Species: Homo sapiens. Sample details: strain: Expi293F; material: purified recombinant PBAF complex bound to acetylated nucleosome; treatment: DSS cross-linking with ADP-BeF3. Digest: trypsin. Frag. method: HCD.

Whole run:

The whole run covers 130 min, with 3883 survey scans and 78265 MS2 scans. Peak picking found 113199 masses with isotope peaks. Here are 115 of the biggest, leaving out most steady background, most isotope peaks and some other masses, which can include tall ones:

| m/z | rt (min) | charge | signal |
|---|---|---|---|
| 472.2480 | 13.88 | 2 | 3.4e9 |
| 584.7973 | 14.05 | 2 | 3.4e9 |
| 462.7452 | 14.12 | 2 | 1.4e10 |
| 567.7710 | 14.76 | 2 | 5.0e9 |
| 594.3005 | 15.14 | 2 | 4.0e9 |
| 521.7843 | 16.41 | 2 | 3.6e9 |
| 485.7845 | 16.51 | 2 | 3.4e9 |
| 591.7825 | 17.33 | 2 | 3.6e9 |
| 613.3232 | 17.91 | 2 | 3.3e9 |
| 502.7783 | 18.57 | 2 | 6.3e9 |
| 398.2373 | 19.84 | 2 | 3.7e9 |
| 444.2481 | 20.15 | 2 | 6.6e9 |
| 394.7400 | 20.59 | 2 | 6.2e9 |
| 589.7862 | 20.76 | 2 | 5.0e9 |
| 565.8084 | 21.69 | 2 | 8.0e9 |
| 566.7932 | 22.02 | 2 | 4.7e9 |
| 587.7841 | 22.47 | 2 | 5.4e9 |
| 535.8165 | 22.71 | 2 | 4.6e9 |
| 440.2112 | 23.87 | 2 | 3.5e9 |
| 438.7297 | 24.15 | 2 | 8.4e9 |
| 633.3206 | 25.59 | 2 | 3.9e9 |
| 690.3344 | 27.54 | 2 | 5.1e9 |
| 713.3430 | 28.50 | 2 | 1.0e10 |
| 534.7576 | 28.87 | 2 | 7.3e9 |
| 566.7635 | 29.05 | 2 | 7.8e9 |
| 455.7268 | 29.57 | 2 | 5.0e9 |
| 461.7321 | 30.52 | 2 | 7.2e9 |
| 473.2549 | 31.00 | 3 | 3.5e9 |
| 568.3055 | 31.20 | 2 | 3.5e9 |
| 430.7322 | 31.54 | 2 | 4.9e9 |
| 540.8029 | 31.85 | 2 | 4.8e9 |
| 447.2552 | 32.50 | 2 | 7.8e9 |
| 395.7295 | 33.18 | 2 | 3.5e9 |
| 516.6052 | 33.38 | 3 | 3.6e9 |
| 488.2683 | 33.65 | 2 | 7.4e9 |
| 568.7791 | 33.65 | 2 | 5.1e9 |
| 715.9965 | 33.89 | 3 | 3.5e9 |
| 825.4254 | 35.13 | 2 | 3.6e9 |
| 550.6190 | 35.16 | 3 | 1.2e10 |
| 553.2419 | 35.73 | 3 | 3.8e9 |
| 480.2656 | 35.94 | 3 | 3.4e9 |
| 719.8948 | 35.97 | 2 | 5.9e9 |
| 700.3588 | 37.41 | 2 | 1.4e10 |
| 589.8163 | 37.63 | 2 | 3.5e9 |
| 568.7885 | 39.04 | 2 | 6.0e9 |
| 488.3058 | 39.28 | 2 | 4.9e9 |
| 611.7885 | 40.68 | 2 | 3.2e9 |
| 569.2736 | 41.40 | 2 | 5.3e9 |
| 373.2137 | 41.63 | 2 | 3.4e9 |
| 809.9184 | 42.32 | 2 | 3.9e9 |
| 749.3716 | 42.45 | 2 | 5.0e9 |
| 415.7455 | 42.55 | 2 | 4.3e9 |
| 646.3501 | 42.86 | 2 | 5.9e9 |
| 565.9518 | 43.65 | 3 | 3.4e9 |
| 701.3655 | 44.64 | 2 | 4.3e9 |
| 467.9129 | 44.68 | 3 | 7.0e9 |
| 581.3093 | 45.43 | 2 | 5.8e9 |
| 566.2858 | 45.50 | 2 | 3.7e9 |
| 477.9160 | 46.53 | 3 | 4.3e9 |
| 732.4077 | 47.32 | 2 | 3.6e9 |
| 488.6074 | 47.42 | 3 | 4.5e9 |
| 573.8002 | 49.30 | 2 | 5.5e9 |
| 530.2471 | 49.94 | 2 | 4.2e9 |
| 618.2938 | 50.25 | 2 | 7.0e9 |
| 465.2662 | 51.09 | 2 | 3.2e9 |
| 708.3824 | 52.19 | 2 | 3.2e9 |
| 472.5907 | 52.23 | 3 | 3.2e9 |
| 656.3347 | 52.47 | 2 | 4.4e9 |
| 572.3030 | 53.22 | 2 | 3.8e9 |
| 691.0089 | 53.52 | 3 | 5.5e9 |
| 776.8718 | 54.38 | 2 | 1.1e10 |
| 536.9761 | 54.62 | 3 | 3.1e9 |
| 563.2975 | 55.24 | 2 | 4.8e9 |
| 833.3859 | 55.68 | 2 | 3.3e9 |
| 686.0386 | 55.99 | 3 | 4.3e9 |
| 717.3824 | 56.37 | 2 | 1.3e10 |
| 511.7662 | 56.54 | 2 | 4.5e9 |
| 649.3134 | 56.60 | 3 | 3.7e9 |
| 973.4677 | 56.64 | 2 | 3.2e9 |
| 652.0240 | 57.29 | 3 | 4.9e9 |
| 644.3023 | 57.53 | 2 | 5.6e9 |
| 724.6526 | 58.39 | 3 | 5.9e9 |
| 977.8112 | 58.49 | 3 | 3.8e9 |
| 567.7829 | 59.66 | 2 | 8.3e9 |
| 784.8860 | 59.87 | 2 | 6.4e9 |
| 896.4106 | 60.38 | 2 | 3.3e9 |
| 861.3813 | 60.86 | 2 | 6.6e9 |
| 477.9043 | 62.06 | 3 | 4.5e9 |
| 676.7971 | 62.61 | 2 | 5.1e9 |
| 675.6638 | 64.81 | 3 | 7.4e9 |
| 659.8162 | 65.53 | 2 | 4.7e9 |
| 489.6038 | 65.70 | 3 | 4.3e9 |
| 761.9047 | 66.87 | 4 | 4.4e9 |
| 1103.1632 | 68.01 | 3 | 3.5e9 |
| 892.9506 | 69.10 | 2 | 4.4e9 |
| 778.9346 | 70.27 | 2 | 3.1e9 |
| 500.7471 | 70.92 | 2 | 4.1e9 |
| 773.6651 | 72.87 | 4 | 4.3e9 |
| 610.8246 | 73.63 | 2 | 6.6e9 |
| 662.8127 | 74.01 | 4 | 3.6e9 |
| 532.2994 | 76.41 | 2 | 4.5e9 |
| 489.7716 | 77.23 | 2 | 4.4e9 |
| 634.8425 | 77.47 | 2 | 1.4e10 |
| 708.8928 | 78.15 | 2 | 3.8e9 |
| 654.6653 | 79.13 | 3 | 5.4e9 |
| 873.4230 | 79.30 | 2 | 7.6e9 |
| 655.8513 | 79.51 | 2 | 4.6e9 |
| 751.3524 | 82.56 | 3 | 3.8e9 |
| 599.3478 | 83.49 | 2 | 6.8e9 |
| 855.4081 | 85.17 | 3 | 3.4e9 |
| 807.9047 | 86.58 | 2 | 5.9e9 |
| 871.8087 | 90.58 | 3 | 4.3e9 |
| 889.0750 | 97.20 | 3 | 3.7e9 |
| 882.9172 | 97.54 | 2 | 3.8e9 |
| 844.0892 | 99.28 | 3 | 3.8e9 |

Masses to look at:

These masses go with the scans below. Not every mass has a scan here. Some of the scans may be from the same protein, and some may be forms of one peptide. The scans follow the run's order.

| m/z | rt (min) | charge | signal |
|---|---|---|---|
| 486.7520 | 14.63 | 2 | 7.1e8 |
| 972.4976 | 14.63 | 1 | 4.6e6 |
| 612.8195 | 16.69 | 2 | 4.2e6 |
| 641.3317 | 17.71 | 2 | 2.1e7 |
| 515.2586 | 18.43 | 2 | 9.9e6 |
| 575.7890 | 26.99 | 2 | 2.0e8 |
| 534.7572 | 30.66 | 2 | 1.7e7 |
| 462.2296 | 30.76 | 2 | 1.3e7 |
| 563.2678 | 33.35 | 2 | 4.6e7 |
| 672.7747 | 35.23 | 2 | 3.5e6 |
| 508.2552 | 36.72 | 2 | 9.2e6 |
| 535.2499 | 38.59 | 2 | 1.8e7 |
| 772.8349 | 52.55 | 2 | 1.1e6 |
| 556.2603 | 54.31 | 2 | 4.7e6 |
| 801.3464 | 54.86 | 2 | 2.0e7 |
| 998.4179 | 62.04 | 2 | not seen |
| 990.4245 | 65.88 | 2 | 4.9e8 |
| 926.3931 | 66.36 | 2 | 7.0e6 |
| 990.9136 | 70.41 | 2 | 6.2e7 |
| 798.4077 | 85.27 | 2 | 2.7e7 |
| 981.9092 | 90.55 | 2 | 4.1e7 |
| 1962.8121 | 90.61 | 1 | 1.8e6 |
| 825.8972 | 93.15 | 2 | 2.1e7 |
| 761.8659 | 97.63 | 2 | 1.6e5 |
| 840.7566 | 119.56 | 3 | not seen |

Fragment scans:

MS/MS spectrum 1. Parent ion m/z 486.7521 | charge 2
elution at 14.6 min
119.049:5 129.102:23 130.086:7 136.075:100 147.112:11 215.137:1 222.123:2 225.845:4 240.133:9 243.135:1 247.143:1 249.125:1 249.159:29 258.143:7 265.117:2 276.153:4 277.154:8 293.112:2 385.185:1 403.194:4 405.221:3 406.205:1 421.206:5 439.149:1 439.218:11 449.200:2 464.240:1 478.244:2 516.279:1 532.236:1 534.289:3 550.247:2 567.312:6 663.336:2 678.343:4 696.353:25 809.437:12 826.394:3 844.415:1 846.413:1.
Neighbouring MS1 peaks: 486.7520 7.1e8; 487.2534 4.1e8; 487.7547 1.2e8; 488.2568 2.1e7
Possible sequences:
- YLEKYEK (confidence 0.98)
Peak assignments: 147.11: y1, 276.15: y2, 439.22: y3, 567.31: y4, 696.35: y5, 809.44: y6, 405.22: y6++, 277.15: b2, 534.29: b4, 826.39: b6, 129.10: y1-H2O, 130.09: y1-NH3, 258.14: y2-H2O, 421.21: y3-H2O, 678.34: y5-H2O, 516.28: b4-H2O, 249.16: a2, 478.24: precursor-NH3++, 215.14: int. LE-CO, 243.14: int. LE, 265.12: int. YE-CO, 293.11: int. YE, 550.25: int. EKYE, 136.08: Imm-Y

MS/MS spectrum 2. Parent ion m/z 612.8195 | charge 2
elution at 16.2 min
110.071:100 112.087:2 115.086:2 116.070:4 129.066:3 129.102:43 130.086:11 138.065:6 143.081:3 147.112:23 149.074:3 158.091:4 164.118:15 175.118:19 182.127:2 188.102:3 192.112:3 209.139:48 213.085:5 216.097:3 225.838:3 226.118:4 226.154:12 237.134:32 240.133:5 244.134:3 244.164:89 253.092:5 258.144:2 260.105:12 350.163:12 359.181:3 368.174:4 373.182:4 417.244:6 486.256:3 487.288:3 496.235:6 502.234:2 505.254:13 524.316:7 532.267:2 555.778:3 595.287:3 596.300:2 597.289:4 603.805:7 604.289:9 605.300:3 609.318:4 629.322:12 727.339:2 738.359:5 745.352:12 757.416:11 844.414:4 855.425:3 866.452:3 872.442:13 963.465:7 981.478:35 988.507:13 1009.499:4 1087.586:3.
Possible sequences:
- HVMQLEKDPK (confidence 0.99)
Peak assignments: 147.11: y1, 244.16: y2, 487.29: y4, 988.51: y8, 1087.59: y9, 237.13: b2, 368.17: b3, 496.24: b4, 609.32: b5, 738.36: b6, 866.45: b7, 981.48: b8, 129.10: y1-H2O, 130.09: y1-NH3, 226.15: y2-H2O, 350.16: b3-H2O, 963.47: b8-H2O, 209.14: a2, 213.09: int. DP, 240.13: int. EK-H2O, 258.14: int. EK, 260.11: int. MQ, 486.26: int. LEKD, 502.23: int. MQLE, 110.07: Imm-H

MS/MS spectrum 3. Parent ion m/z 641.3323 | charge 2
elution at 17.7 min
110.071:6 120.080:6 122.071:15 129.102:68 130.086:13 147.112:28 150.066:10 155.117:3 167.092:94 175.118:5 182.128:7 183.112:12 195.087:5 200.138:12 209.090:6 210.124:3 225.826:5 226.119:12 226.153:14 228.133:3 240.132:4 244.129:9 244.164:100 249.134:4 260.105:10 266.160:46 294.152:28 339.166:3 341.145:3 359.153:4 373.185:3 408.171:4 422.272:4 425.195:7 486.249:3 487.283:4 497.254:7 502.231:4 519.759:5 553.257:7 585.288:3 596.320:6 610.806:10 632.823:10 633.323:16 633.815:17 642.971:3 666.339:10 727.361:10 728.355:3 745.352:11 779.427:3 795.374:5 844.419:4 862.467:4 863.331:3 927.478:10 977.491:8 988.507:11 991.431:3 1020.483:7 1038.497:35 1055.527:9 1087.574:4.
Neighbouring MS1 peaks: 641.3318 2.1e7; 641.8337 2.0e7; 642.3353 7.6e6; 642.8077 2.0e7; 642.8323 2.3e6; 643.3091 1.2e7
Compared with scan 2, this peptide measures about 57.03 Da heavier. Shared peaks include scan 2's y1, y2, y4, y8 and y9. Shifted by that mass: that scan's b2 to 294.15, b3 to 425.20, b4 to 553.26, b5 to 666.34, b6 to 795.37.
Possible sequences:
- (cam)-HVMQLEKDPK (confidence 0.65)
- H(cam)VMQLEKDPK (confidence 0.25)
Same sequence; the site is what is uncertain.
Peak assignments for the leading candidate: 147.11: y1, 244.16: y2, 487.28: y4, 988.51: y8, 1087.57: y9, 195.09: b1, 294.15: b2, 425.20: b3, 553.26: b4, 666.34: b5, 795.37: b6, 1038.50: b8, 519.76: b8++, 129.10: y1-H2O, 130.09: y1-NH3, 226.15: y2-H2O, 486.25: y8-NH3++, 1020.48: b8-H2O, 167.09: a1, 266.16: a2, 632.82: precursor-NH3++, 244.13: int. KD, 260.11: int. MQ, 373.19: int. MQL, 502.23: int. MQLE, 110.07: Imm-H

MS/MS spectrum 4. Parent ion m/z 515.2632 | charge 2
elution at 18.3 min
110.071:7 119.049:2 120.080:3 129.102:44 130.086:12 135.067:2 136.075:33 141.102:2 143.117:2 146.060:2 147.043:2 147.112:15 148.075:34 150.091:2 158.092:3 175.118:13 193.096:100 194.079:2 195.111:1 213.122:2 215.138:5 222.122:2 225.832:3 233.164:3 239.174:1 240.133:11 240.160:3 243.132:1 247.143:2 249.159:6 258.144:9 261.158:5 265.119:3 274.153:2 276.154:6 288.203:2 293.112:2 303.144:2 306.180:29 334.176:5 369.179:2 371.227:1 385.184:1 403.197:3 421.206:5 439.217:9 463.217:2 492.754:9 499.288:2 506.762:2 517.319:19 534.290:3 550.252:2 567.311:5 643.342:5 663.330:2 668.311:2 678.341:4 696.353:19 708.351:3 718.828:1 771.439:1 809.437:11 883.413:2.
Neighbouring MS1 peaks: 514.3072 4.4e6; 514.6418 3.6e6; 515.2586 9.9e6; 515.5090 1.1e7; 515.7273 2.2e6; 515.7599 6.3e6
Relative to scan 1, this peptide measures about 57.02 Da heavier. Recurring here: that scan's y1, y2, y3, y4, y5 and y6. Shifted by that mass: scan 1's b2 to 334.18, b6 to 883.41.
Possible sequences:
- (cam)-YLEKYEK (confidence 0.90)
Peak assignments: 147.11: y1, 276.15: y2, 439.22: y3, 567.31: y4, 696.35: y5, 809.44: y6, 334.18: b2, 463.22: b3, 883.41: b6, 129.10: y1-H2O, 130.09: y1-NH3, 258.14: y2-H2O, 421.21: y3-H2O, 678.34: y5-H2O, 369.18: b5-NH3++, 193.10: a1, 306.18: a2, 215.14: int. LE-CO, 243.13: int. LE, 265.12: int. YE-CO, 293.11: int. YE, 371.23: int. LEK, 534.29: int. LEKY, 550.25: int. EKYE, 136.08: Imm-Y

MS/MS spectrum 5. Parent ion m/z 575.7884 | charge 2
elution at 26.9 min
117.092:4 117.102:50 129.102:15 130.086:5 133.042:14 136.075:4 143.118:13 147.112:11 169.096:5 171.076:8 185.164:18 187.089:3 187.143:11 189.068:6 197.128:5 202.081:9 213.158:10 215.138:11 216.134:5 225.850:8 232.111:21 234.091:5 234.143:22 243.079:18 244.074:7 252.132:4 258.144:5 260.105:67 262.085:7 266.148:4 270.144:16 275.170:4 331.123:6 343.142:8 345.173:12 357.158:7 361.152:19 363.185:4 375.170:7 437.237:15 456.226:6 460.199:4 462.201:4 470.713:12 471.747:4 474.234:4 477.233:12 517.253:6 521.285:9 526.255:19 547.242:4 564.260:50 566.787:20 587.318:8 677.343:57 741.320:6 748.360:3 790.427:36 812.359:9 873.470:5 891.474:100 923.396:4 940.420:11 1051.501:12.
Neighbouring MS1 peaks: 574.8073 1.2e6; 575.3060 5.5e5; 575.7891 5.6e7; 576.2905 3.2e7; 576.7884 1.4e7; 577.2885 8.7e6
Possible sequences:
- VC(cam)TLLSNESK (confidence 0.99)
Peak assignments: 147.11: y1, 234.14: y2, 363.19: y3, 477.23: y4, 564.26: y5, 677.34: y6, 790.43: y7, 891.47: y8, 1051.50: y9, 526.26: y9++, 260.11: b2, 361.15: b3, 474.23: b4, 587.32: b5, 129.10: y1-H2O, 130.09: y1-NH3, 216.13: y2-H2O, 345.17: y3-H2O, 460.20: y4-NH3, 873.47: y8-H2O, 437.24: y8-H2O++, 517.25: y9-H2O++, 343.14: b3-H2O, 456.23: b4-H2O, 232.11: a2, 566.79: precursor-H2O++, 187.14: int. TL-CO, 197.13: int. TL-H2O, 202.08: int. SN, 215.14: int. TL, 234.09: int. C(cam)T-CO, 244.07: int. C(cam)T-H2O, 262.09: int. C(cam)T, 331.12: int. SNE, 357.16: int. C(cam)TL-H2O, 375.17: int. C(cam)TL, 133.04: Imm-C(cam)

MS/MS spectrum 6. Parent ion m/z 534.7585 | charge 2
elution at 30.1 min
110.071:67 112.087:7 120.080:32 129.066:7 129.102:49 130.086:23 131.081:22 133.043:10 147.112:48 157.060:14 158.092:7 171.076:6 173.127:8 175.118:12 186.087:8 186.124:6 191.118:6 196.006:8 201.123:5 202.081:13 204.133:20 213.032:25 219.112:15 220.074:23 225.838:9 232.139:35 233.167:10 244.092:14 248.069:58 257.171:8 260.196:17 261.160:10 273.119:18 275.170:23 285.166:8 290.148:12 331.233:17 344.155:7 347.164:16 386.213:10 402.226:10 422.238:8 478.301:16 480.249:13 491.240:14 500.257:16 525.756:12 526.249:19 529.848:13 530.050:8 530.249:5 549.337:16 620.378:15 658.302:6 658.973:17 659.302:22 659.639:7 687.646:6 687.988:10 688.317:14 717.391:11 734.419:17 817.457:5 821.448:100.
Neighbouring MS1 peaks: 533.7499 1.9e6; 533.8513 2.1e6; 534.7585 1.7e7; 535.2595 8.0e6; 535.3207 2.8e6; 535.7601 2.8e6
Possible sequences:
- SC(cam)SNAAFALK (confidence 0.99)
Peak assignments: 147.11: y1, 260.20: y2, 331.23: y3, 478.30: y4, 549.34: y5, 275.17: y5++, 620.38: y6, 734.42: y7, 821.45: y8, 491.24: y9++, 248.07: b2, 129.10: y1-H2O, 130.09: y1-NH3, 717.39: y7-NH3, 402.23: y8-H2O++, 220.07: a2, 525.76: precursor-H2O++, 526.25: precursor-NH3++, 158.09: int. NA-CO, 186.09: int. NA, 191.12: int. AF-CO, 202.08: int. SN, 219.11: int. AF, 273.12: int. SNA, 290.15: int. AAF, 344.16: int. SNAA, 120.08: Imm-F, 133.04: Imm-C(cam)

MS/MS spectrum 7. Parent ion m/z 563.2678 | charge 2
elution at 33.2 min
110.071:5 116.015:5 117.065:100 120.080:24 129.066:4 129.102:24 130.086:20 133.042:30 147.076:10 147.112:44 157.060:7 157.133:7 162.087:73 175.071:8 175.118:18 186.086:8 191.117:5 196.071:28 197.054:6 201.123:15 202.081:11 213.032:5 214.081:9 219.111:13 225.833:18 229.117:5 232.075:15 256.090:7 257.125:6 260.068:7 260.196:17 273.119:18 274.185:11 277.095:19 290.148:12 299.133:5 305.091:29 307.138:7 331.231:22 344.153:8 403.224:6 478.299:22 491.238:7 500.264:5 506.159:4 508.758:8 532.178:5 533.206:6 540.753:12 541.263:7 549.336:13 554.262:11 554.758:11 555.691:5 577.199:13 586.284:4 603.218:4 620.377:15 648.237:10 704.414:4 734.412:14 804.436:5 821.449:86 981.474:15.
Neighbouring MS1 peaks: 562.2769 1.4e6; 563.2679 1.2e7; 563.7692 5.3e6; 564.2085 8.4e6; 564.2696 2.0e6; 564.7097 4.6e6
Compared with scan 6, this peptide measures about 57.02 Da heavier. Shared peaks include that scan's y2, y3, y4, y5, y6, y7, y8 and y9++. Moved by the same mass: scan 6's b2 to 305.09.
Possible sequences:
- (cam)-SC(cam)SNAAFALK (confidence 0.90)
Peak assignments: 147.11: y1, 260.20: y2, 331.23: y3, 478.30: y4, 549.34: y5, 620.38: y6, 734.41: y7, 821.45: y8, 981.47: y9, 491.24: y9++, 305.09: b2, 506.16: b4, 577.20: b5, 648.24: b6, 129.10: y1-H2O, 130.09: y1-NH3, 117.07: a1, 277.10: a2, 554.26: precursor-H2O++, 554.76: precursor-NH3++, 186.09: int. NA, 191.12: int. AF-CO, 202.08: int. SN, 219.11: int. AF, 257.13: int. NAA, 273.12: int. SNA, 290.15: int. AAF, 344.15: int. SNAA, 120.08: Imm-F, 133.04: Imm-C(cam)

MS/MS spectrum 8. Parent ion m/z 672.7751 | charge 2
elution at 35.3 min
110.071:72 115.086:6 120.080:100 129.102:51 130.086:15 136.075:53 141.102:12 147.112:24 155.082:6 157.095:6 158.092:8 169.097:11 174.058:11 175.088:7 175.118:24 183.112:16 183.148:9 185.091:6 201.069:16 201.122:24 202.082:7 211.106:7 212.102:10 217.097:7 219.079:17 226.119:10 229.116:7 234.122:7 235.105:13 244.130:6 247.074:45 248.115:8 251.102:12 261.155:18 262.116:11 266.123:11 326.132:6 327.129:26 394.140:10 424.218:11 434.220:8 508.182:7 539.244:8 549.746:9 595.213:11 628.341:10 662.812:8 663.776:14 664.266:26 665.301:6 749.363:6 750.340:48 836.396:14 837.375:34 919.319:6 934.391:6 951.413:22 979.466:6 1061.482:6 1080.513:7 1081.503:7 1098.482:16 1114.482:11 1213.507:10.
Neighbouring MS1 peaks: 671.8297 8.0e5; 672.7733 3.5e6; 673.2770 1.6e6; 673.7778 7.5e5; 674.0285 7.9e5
Possible sequences:
- MDFNSPNDYNK (confidence 0.99)
Peak assignments: 147.11: y1, 261.16: y2, 424.22: y3, 539.24: y4, 750.34: y6, 837.38: y7, 951.41: y8, 1098.48: y9, 549.75: y9++, 1213.51: y10, 247.07: b2, 394.14: b3, 508.18: b4, 595.21: b5, 129.10: y1-H2O, 130.09: y1-NH3, 244.13: y2-NH3, 934.39: y8-NH3, 219.08: a2, 663.78: precursor-H2O++, 664.27: precursor-NH3++, 157.10: int. SP-CO, 185.09: int. SP, 202.08: int. NS, 212.10: int. PN, 234.12: int. FN-CO, 262.12: int. FN, 327.13: int. PND, 120.08: Imm-F, 136.08: Imm-Y

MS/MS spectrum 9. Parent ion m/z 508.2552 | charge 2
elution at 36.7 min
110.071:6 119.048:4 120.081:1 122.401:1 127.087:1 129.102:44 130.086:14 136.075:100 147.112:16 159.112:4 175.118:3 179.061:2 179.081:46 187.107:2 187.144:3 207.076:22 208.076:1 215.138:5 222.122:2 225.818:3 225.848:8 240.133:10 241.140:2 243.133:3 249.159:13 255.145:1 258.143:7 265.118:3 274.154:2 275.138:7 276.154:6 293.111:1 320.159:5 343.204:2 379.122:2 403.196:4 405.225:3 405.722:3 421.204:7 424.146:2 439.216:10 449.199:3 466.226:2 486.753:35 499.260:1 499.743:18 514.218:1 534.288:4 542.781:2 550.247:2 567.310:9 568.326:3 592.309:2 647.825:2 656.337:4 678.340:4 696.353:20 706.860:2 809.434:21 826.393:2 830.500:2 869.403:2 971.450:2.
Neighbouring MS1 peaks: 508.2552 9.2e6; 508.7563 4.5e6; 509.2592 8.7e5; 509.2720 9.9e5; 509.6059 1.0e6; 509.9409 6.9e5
Compared with scan 4, the neutral mass is about 14.02 Da lighter. Shared peaks include scan 4's y1, y2, y3, y4, y5 and y6. Shifted by that mass: scan 4's b2 to 320.16, b3 to 449.20, b6 to 869.40.
Possible sequences:
- (carb)-YLEKYEK (confidence 0.90)
Peak assignments: 147.11: y1, 276.15: y2, 439.22: y3, 567.31: y4, 696.35: y5, 809.43: y6, 405.23: y6++, 207.08: b1, 320.16: b2, 449.20: b3, 869.40: b6, 129.10: y1-H2O, 130.09: y1-NH3, 258.14: y2-H2O, 678.34: y5-H2O, 179.08: a1, 421.20: a3, 499.74: precursor-NH3++, 215.14: int. LE-CO, 243.13: int. LE, 265.12: int. YE-CO, 293.11: int. YE, 534.29: int. LEKY, 550.25: int. EKYE, 136.08: Imm-Y

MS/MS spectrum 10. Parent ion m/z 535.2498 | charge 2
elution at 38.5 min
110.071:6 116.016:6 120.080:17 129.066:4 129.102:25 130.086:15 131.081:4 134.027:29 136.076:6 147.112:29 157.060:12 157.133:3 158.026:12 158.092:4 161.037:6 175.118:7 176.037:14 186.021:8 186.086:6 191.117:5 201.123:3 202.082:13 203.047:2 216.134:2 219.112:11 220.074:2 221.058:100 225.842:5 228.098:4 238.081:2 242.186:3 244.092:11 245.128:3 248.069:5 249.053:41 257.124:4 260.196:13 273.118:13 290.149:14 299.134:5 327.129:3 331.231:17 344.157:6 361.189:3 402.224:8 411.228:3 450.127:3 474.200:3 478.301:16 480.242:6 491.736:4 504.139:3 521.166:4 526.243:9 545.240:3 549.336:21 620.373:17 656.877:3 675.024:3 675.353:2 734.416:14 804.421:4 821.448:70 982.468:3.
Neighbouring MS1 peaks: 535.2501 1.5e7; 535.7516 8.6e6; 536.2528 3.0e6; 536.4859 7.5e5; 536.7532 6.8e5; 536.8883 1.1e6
Possible sequences: unidentified

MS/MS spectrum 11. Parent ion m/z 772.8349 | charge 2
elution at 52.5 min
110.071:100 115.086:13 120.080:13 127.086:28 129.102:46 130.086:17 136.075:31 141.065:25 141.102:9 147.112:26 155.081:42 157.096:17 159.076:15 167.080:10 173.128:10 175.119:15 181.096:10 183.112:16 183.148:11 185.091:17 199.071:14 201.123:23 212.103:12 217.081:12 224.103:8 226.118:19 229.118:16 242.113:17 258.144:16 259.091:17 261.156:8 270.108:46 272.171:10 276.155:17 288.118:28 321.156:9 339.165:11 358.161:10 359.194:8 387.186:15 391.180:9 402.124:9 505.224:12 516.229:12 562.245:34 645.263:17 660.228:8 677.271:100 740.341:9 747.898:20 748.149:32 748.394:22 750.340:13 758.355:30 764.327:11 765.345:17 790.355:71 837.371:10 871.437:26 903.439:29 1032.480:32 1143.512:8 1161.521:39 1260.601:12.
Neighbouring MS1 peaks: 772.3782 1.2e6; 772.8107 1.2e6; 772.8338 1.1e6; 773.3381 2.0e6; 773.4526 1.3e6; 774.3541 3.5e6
Relative to scan 8, this peptide measures about 200.12 Da heavier. The peaks in common include scan 8's y1, y2, y6 and y7.
Possible sequences:
- LSMDFNSPNDYNK (confidence 0.85)
- something unlisted (confidence 0.15)
Peak assignments: 147.11: y1, 261.16: y2, 750.34: y6, 837.37: y7, 201.12: b2, 129.10: y1-H2O, 130.09: y1-NH3, 183.11: b2-H2O, 173.13: a2, 764.33: precursor-NH3++, 120.08: Imm-F, 136.08: Imm-Y

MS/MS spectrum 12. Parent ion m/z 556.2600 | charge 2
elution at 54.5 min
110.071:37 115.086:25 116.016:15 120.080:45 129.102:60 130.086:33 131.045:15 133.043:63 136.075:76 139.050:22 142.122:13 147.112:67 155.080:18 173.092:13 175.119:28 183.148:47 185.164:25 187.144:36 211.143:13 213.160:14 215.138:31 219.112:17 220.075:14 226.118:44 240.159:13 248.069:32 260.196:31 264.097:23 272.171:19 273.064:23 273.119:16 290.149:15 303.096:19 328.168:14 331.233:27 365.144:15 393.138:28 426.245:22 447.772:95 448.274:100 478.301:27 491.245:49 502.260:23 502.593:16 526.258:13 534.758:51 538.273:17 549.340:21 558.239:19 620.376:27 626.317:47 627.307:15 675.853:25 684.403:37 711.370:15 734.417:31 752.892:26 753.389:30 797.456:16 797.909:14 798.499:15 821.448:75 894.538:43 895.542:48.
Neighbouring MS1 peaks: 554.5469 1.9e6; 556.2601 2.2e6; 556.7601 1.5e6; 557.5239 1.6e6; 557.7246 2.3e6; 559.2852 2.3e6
Compared with scan 7, this peptide measures about 14.02 Da lighter. Recurring here: that scan's y2, y3, y4, y5, y6, y7, y8 and y9++.
Possible sequences:
- (carb)-SC(cam)SNAAFALK (confidence 0.90)
Peak assignments: 147.11: y1, 260.20: y2, 331.23: y3, 478.30: y4, 549.34: y5, 620.38: y6, 734.42: y7, 821.45: y8, 491.25: y9++, 131.05: b1, 129.10: y1-H2O, 130.09: y1-NH3, 273.06: b2-H2O, 273.12: int. SNA, 290.15: int. AAF, 120.08: Imm-F, 133.04: Imm-C(cam)

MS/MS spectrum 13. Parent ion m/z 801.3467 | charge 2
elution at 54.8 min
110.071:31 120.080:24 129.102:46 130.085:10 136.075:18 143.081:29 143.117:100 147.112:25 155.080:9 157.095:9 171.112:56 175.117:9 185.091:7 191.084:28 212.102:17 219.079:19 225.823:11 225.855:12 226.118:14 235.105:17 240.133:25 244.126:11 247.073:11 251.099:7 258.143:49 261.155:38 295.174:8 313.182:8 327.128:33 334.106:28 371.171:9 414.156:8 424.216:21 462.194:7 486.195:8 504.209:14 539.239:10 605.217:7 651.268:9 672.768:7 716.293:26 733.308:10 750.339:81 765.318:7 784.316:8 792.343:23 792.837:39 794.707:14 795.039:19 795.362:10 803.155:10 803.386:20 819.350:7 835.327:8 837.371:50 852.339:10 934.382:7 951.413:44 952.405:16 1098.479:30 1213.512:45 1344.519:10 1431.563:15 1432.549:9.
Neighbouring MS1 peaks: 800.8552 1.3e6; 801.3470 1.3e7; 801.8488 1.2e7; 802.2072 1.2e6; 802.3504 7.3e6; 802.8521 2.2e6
Against scan 11, the neutral mass is about 57.02 Da heavier. Shared peaks include that scan's y1, y2, y6 and y7. Shifted by that mass: scan 11's b2 to 258.14 (b3 here).
Possible sequences:
- GLSMDFNSPNDYNK (confidence 0.99)
Peak assignments: 147.11: y1, 261.16: y2, 424.22: y3, 539.24: y4, 750.34: y6, 837.37: y7, 951.41: y8, 1098.48: y9, 1213.51: y10, 672.77: y11++, 1431.56: y12, 716.29: y12++, 171.11: b2, 258.14: b3, 504.21: b5, 651.27: b6, 765.32: b7, 129.10: y1-H2O, 130.09: y1-NH3, 244.13: y2-NH3, 733.31: y6-NH3, 819.35: y7-H2O, 934.38: y8-NH3, 240.13: b3-H2O, 371.17: b4-H2O, 486.20: b5-H2O, 835.33: b8-NH3, 143.12: a2, 792.34: precursor-H2O++, 792.84: precursor-NH3++, 157.10: int. SP-CO, 185.09: int. SP, 191.08: int. SM-CO, 212.10: int. PN, 219.08: int. SM, 247.07: int. MD, 327.13: int. PND, 334.11: int. SMD, 120.08: Imm-F, 136.08: Imm-Y

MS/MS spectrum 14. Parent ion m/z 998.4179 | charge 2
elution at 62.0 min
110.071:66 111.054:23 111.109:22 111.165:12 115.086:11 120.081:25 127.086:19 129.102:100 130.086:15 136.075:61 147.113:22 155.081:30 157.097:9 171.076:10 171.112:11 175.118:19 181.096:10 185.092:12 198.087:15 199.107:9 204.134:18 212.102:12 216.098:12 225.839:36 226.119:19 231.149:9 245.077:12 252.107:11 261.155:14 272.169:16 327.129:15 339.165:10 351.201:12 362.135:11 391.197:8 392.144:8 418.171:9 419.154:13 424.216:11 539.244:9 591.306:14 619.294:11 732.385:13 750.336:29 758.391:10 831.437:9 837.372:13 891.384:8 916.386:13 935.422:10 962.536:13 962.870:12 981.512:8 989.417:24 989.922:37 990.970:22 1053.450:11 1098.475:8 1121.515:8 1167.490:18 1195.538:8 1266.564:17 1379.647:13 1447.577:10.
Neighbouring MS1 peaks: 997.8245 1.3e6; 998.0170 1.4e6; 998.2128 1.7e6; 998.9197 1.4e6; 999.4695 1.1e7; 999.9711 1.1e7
Compared with scan 13, the neutral mass is about 394.14 Da heavier. Recurring here: scan 13's y1, y2, y3, y4, y6, y7 and y9.
Possible sequences:
- QSYGLSM(ox)DFNSPNDYNK (confidence 0.99)
Peak assignments: 147.11: y1, 261.16: y2, 424.22: y3, 539.24: y4, 750.34: y6, 837.37: y7, 1098.48: y9, 1447.58: y12, 216.10: b2, 129.10: y1-H2O, 130.09: y1-NH3, 198.09: b2-H2O, 362.14: b3-NH3, 418.17: b4-H2O, 419.15: b4-NH3, 989.42: precursor-H2O++, 327.13: int. PND, 120.08: Imm-F, 136.08: Imm-Y, 989.92: precursor-H2O++ M+1

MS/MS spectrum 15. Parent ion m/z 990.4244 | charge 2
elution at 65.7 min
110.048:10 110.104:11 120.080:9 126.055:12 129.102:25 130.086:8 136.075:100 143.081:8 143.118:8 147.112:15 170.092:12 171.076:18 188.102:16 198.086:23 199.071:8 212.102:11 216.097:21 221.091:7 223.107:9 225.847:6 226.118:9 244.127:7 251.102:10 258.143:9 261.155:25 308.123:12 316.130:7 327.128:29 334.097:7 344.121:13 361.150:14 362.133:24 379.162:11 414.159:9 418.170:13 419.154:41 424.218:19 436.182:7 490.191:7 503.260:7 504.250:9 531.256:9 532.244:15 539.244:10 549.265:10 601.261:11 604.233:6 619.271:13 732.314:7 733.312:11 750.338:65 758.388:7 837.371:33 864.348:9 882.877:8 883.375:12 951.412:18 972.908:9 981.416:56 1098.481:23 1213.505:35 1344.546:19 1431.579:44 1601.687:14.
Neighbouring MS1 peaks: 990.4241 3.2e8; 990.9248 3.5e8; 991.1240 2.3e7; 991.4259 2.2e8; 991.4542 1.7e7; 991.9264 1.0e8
Against scan 14, the neutral mass is about 15.99 Da lighter. Shared peaks include scan 14's b2, y1, y2, y3, y4, y6, y7 and y9. Moved by the same mass: scan 14's y12 to 1431.58.
Possible sequences:
- QSYGLSMDFNSPNDYNK (confidence 0.99)
Peak assignments: 147.11: y1, 261.16: y2, 424.22: y3, 539.24: y4, 750.34: y6, 837.37: y7, 951.41: y8, 1098.48: y9, 1213.51: y10, 1344.55: y11, 1431.58: y12, 1601.69: y14, 882.88: y15++, 216.10: b2, 379.16: b3, 436.18: b4, 549.27: b5, 129.10: y1-H2O, 130.09: y1-NH3, 244.13: y2-NH3, 733.31: y6-NH3, 198.09: b2-H2O, 199.07: b2-NH3, 361.15: b3-H2O, 362.13: b3-NH3, 418.17: b4-H2O, 419.15: b4-NH3, 531.26: b5-H2O, 532.24: b5-NH3, 619.27: b6-NH3, 864.35: b8-H2O, 188.10: a2, 981.42: precursor-H2O++, 212.10: int. PN, 221.09: int. YG, 223.11: int. SY-CO, 251.10: int. SY, 258.14: int. GLS, 308.12: int. SYG, 327.13: int. PND, 414.16: int. SPND, 490.19: int. PNDY, 604.23: int. PNDYN, 120.08: Imm-F, 136.08: Imm-Y, 883.38: y15++ M+1

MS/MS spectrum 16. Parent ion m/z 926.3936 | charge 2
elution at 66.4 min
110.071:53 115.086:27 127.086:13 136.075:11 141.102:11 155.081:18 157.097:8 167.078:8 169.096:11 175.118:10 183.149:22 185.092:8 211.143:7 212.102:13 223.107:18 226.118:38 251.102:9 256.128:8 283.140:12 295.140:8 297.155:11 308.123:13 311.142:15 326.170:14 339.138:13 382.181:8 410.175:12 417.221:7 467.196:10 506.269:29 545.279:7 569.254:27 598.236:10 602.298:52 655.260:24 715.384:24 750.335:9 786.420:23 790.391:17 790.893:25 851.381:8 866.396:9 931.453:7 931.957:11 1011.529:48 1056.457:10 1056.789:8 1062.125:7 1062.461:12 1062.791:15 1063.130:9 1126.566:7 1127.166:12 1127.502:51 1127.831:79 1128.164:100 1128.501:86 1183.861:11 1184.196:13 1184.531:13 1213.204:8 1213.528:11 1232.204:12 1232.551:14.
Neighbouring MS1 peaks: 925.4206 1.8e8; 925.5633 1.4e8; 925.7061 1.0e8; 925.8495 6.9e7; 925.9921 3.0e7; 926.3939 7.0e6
Possible sequences:
- SYGLSMDFNSPNDYNK (confidence 0.25)
- something unlisted (confidence 0.75)
Peak assignments: 750.34: y6, 1213.53: y10, 251.10: b2, 308.12: b3, 223.11: a2, 136.08: Imm-Y

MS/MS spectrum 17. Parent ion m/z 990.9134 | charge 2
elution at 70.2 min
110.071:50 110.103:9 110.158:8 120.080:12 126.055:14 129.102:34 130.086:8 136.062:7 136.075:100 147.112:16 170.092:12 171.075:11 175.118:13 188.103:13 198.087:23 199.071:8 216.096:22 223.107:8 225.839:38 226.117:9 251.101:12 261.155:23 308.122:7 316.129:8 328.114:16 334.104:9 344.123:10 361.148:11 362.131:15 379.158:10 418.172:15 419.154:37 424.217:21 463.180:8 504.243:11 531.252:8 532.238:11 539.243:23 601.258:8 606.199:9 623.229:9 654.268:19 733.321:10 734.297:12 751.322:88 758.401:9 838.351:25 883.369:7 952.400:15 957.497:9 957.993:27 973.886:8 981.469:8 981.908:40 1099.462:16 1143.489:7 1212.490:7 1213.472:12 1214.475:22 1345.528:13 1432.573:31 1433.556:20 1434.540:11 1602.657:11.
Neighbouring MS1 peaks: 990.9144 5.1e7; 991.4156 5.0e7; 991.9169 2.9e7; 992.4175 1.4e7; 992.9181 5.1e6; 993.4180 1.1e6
Relative to scan 15, this peptide measures about 0.98 Da heavier. The peaks in common include scan 15's b2, b3, y1, y2, y3 and y4. Shifted by that mass: that scan's y6 to 751.32, y7 to 838.35, y8 to 952.40, y9 to 1099.46, y10 to 1214.48.
Possible sequences:
- QSYGLSMDFNSPN(deam)DYNK (confidence 0.99)
Peak assignments: 147.11: y1, 261.16: y2, 424.22: y3, 539.24: y4, 654.27: y5, 751.32: y6, 838.35: y7, 952.40: y8, 1099.46: y9, 1214.48: y10, 1345.53: y11, 1432.57: y12, 1602.66: y14, 883.37: y15++, 216.10: b2, 379.16: b3, 129.10: y1-H2O, 130.09: y1-NH3, 733.32: y6-H2O, 734.30: y6-NH3, 198.09: b2-H2O, 199.07: b2-NH3, 361.15: b3-H2O, 362.13: b3-NH3, 418.17: b4-H2O, 419.15: b4-NH3, 531.25: b5-H2O, 532.24: b5-NH3, 1212.49: b11-H2O, 1213.47: b11-NH3, 188.10: a2, 981.91: precursor-H2O++, 223.11: int. SY-CO, 251.10: int. SY, 308.12: int. SYG, 328.11: int. PN(deam)D, 334.10: int. SMD, 120.08: Imm-F, 136.08: Imm-Y

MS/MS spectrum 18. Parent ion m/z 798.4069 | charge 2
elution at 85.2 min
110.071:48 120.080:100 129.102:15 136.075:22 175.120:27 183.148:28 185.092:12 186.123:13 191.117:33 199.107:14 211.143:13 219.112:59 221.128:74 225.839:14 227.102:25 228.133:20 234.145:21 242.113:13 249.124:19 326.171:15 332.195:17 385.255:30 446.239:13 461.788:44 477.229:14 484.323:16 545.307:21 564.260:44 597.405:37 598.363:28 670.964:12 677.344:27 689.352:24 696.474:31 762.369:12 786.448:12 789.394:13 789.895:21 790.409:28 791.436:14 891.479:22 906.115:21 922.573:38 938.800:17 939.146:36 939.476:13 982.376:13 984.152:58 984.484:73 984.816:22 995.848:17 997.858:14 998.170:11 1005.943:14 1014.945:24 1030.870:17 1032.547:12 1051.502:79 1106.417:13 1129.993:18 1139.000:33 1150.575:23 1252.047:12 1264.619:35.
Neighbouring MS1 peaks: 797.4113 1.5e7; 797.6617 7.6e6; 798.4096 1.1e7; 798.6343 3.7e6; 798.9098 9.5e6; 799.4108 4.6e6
Compared with scan 5, the neutral mass is about 445.24 Da heavier. The peaks in common include scan 5's y2, y4, y5, y6, y8 and y9. Moved by the same mass: scan 5's b5 to 1032.55 (b9 here).
Possible sequences:
- FAINVC(cam)TLLSNESK (confidence 0.99)
Peak assignments: 234.15: y2, 477.23: y4, 564.26: y5, 677.34: y6, 891.48: y8, 1051.50: y9, 1150.58: y10, 1264.62: y11, 689.35: y12++, 219.11: b2, 332.20: b3, 446.24: b4, 545.31: b5, 1032.55: b9, 129.10: y1-H2O, 191.12: a2, 789.39: precursor-H2O++, 789.90: precursor-NH3++, 120.08: Imm-F

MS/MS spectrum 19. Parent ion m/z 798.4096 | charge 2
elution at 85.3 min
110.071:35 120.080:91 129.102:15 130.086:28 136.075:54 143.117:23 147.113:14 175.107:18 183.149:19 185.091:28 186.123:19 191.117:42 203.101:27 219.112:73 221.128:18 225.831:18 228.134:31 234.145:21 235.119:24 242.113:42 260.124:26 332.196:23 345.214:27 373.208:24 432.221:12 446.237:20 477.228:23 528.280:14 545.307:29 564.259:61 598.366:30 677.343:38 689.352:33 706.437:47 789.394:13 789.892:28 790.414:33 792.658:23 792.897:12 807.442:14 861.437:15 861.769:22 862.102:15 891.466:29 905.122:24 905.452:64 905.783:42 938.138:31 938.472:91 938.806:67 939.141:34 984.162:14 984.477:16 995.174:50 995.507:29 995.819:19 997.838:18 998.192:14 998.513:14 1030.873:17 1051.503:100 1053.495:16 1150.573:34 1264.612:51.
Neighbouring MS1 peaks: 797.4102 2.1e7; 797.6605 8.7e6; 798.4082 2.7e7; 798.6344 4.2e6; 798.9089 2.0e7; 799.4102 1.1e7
Same precursor as scan 18 and at about the same time. The peaks in common include scan 18's y4, y5, y6, y8, y9, y10, y11 and y12++.
Possible sequences:
- FAINVC(cam)TLLSNESK (confidence 0.90)
Peak assignments: 147.11: y1, 234.15: y2, 477.23: y4, 564.26: y5, 677.34: y6, 891.47: y8, 1051.50: y9, 1150.57: y10, 1264.61: y11, 689.35: y12++, 219.11: b2, 332.20: b3, 446.24: b4, 545.31: b5, 129.10: y1-H2O, 130.09: y1-NH3, 528.28: b5-NH3, 191.12: a2, 789.39: precursor-H2O++, 789.89: precursor-NH3++, 120.08: Imm-F

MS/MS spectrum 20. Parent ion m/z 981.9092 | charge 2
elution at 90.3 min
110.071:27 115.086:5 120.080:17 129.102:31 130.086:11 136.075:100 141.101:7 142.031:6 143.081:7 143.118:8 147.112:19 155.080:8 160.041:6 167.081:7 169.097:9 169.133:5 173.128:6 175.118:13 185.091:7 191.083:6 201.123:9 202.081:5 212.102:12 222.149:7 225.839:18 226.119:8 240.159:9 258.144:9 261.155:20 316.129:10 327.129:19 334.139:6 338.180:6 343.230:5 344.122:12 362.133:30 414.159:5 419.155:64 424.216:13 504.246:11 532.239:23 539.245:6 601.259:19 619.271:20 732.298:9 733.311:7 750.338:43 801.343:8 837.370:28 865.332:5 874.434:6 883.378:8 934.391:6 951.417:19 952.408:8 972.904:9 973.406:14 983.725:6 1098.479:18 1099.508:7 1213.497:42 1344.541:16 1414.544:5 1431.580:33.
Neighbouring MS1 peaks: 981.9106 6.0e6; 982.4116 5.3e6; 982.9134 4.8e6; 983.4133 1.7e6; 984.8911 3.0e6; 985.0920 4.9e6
Relative to scan 15, the neutral mass is about 17.03 Da lighter. Recurring here: that scan's y3, y4, y6, y7, y8, y9, y11 and y12. Moved by the same mass: scan 15's b3 to 362.13, b4 to 419.16, b5 to 532.24.
Possible sequences:
- (pyro)-QSYGLSMDFNSPNDYNK (confidence 0.99)
Peak assignments: 147.11: y1, 261.16: y2, 424.22: y3, 539.25: y4, 750.34: y6, 837.37: y7, 951.42: y8, 1098.48: y9, 1344.54: y11, 1431.58: y12, 801.34: y14++, 362.13: b3, 419.16: b4, 532.24: b5, 619.27: b6, 865.33: b8, 129.10: y1-H2O, 130.09: y1-NH3, 733.31: y6-NH3, 934.39: y8-NH3, 1414.54: y12-NH3, 344.12: b3-H2O, 601.26: b6-H2O, 732.30: b7-H2O, 334.14: a3, 504.25: a5, 972.90: precursor-H2O++, 973.41: precursor-NH3++, 167.08: int. SP-H2O, 173.13: int. LS-CO, 185.09: int. SP, 201.12: int. LS, 202.08: int. NS, 212.10: int. PN, 258.14: int. GLS, 327.13: int. PND, 414.16: int. SPND, 120.08: Imm-F, 136.08: Imm-Y

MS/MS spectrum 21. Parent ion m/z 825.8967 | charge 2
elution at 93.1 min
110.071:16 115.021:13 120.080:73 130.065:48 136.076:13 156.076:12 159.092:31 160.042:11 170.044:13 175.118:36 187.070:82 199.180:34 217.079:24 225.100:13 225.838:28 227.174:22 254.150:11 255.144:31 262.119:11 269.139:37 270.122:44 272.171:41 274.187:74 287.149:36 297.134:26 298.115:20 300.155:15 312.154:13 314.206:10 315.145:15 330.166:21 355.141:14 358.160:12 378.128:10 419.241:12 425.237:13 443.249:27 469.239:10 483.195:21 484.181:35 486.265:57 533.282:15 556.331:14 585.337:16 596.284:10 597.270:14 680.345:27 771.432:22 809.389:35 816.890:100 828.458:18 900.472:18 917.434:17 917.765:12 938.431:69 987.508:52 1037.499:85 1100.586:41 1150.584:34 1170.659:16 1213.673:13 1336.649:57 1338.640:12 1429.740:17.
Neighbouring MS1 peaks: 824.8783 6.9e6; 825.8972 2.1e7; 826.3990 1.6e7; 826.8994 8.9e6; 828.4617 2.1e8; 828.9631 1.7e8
Possible sequences:
- QWGEIVEEFNFPR (confidence 0.99)
Peak assignments: 175.12: y1, 272.17: y2, 419.24: y3, 533.28: y4, 680.35: y5, 809.39: y6, 938.43: y7, 1037.50: y8, 1150.58: y9, 1336.65: y11, 315.15: b2, 255.14: y2-NH3, 297.13: b2-H2O, 298.12: b2-NH3, 355.14: b3-NH3, 483.20: b4-H2O, 484.18: b4-NH3, 596.28: b5-H2O, 597.27: b5-NH3, 287.15: a2, 816.89: precursor-H2O++, 187.07: int. GE, 262.12: int. FN, 300.16: int. GEI, 358.16: int. VEE, 120.08: Imm-F, 159.09: Imm-W

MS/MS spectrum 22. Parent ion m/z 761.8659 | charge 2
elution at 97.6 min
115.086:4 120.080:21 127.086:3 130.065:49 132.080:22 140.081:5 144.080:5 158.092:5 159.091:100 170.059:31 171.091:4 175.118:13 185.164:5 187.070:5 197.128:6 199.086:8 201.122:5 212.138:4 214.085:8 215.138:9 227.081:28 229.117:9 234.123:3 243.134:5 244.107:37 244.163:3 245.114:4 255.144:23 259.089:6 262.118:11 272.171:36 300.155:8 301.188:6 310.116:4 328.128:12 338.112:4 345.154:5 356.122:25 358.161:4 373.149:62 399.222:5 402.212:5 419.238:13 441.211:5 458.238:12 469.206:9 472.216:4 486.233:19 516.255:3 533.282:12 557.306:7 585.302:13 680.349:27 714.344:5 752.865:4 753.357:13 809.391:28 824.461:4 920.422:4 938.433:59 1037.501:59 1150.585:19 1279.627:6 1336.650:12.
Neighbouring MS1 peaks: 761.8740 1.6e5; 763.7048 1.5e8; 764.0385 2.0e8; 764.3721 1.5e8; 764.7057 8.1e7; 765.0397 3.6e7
Compared with scan 21, the neutral mass is about 128.06 Da lighter. The peaks in common include scan 21's y3, y4, y5, y6, y7, y8, y9 and y11.
Possible sequences:
- WGEIVEEFNFPR (confidence 0.99)
Peak assignments: 175.12: y1, 272.17: y2, 419.24: y3, 533.28: y4, 680.35: y5, 809.39: y6, 938.43: y7, 1037.50: y8, 1150.59: y9, 1279.63: y10, 1336.65: y11, 244.11: b2, 373.15: b3, 486.23: b4, 585.30: b5, 714.34: b6, 158.09: y1-NH3, 255.14: y2-NH3, 402.21: y3-NH3, 516.26: y4-NH3, 920.42: y7-H2O, 345.15: a3, 458.24: a4, 557.31: a5, 752.87: precursor-H2O++, 753.36: precursor-NH3++, 187.07: int. GE, 201.12: int. VE-CO, 215.14: int. EI-CO, 229.12: int. VE, 234.12: int. FN-CO, 243.13: int. EI, 262.12: int. FN, 300.16: int. GEI, 358.16: int. VEE, 399.22: int. GEIV, 120.08: Imm-F, 159.09: Imm-W

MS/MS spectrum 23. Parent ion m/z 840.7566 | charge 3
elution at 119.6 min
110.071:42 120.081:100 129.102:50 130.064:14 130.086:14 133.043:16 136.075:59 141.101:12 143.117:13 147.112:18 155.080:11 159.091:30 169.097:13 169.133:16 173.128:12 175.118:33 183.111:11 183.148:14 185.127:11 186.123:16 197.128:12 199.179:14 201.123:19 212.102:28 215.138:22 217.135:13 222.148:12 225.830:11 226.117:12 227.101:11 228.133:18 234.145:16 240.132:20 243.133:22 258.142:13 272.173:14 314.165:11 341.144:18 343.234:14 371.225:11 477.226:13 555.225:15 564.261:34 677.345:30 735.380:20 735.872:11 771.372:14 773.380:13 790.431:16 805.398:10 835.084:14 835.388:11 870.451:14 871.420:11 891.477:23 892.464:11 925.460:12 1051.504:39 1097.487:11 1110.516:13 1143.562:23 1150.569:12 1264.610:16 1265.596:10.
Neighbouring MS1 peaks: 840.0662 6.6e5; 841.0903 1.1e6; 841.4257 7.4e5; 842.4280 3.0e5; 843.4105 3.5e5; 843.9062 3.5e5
Compared with scan 19, this peptide measures about 924.44 Da heavier. The peaks in common include that scan's y2, y4, y5, y6, y8, y9, y10 and y11. Shifted by that mass: that scan's b2 to 1143.56 (b11 here).
Possible sequences:
- LSGLPNEVDFAINVC(cam)TLLSNESK (confidence 0.99)
Peak assignments: 147.11: y1, 234.15: y2, 477.23: y4, 564.26: y5, 677.35: y6, 790.43: y7, 891.48: y8, 1051.50: y9, 1150.57: y10, 1264.61: y11, 201.12: b2, 258.14: b3, 371.23: b4, 925.46: b9, 1143.56: b11, 129.10: y1-H2O, 130.09: y1-NH3, 183.11: b2-H2O, 240.13: b3-H2O, 173.13: a2, 343.23: a4, 835.08: precursor-NH3+++, 341.14: int. PNE, 120.08: Imm-F, 133.04: Imm-C(cam)

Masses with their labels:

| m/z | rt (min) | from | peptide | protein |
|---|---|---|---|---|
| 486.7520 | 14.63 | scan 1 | YLEKYEK | ARID2 |
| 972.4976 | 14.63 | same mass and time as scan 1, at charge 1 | YLEKYEK | ARID2 |
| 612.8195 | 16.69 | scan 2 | HVMQLEKDPK | ARID2 |
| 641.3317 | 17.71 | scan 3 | (cam)-HVMQLEKDPK (site uncertain) | ARID2 |
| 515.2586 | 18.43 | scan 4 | (cam)-YLEKYEK | ARID2 |
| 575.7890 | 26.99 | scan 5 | VC(cam)TLLSNESK | ARID2 |
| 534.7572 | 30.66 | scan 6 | SC(cam)SNAAFALK | ARID2 |
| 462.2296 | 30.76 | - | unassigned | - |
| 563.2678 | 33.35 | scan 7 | (cam)-SC(cam)SNAAFALK | ARID2 |
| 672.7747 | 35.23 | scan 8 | MDFNSPNDYNK | ARID2 |
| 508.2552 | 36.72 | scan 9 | (carb)-YLEKYEK | ARID2 |
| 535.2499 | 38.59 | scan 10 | unassigned | - |
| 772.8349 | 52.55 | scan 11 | LSMDFNSPNDYNK | ARID2 |
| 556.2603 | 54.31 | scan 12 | (carb)-SC(cam)SNAAFALK | ARID2 |
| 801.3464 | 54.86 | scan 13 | GLSMDFNSPNDYNK | ARID2 |
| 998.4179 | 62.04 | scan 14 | QSYGLSM(ox)DFNSPNDYNK | ARID2 |
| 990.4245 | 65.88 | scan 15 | QSYGLSMDFNSPNDYNK | ARID2 |
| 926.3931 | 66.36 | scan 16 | SYGLSMDFNSPNDYNK (only a guess) | ARID2, if the peptide is right |
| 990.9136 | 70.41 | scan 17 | QSYGLSMDFNSPN(deam)DYNK | ARID2 |
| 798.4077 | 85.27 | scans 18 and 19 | FAINVC(cam)TLLSNESK | ARID2 |
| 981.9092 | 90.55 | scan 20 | (pyro)-QSYGLSMDFNSPNDYNK | ARID2 |
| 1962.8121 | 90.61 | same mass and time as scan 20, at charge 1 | (pyro)-QSYGLSMDFNSPNDYNK | ARID2 |
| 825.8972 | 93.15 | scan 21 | QWGEIVEEFNFPR | ARID2 |
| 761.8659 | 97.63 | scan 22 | WGEIVEEFNFPR | ARID2 |
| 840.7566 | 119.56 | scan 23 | LSGLPNEVDFAINVC(cam)TLLSNESK | ARID2 |

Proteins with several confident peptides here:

- Scans 1, 2, 3, 4, 5, 6, 7, 8, 9, 11, 12, 13, 14, 15, 17, 18, 19, 20, 21, 22 and 23: 12 peptides of AT-rich interactive domain-containing protein 2 (ARID2, Q68CP9). These scans cover residues 68-90, 96-102, 144-160 and 166-198 of its 1835 residues. Scan 16 may belong here too.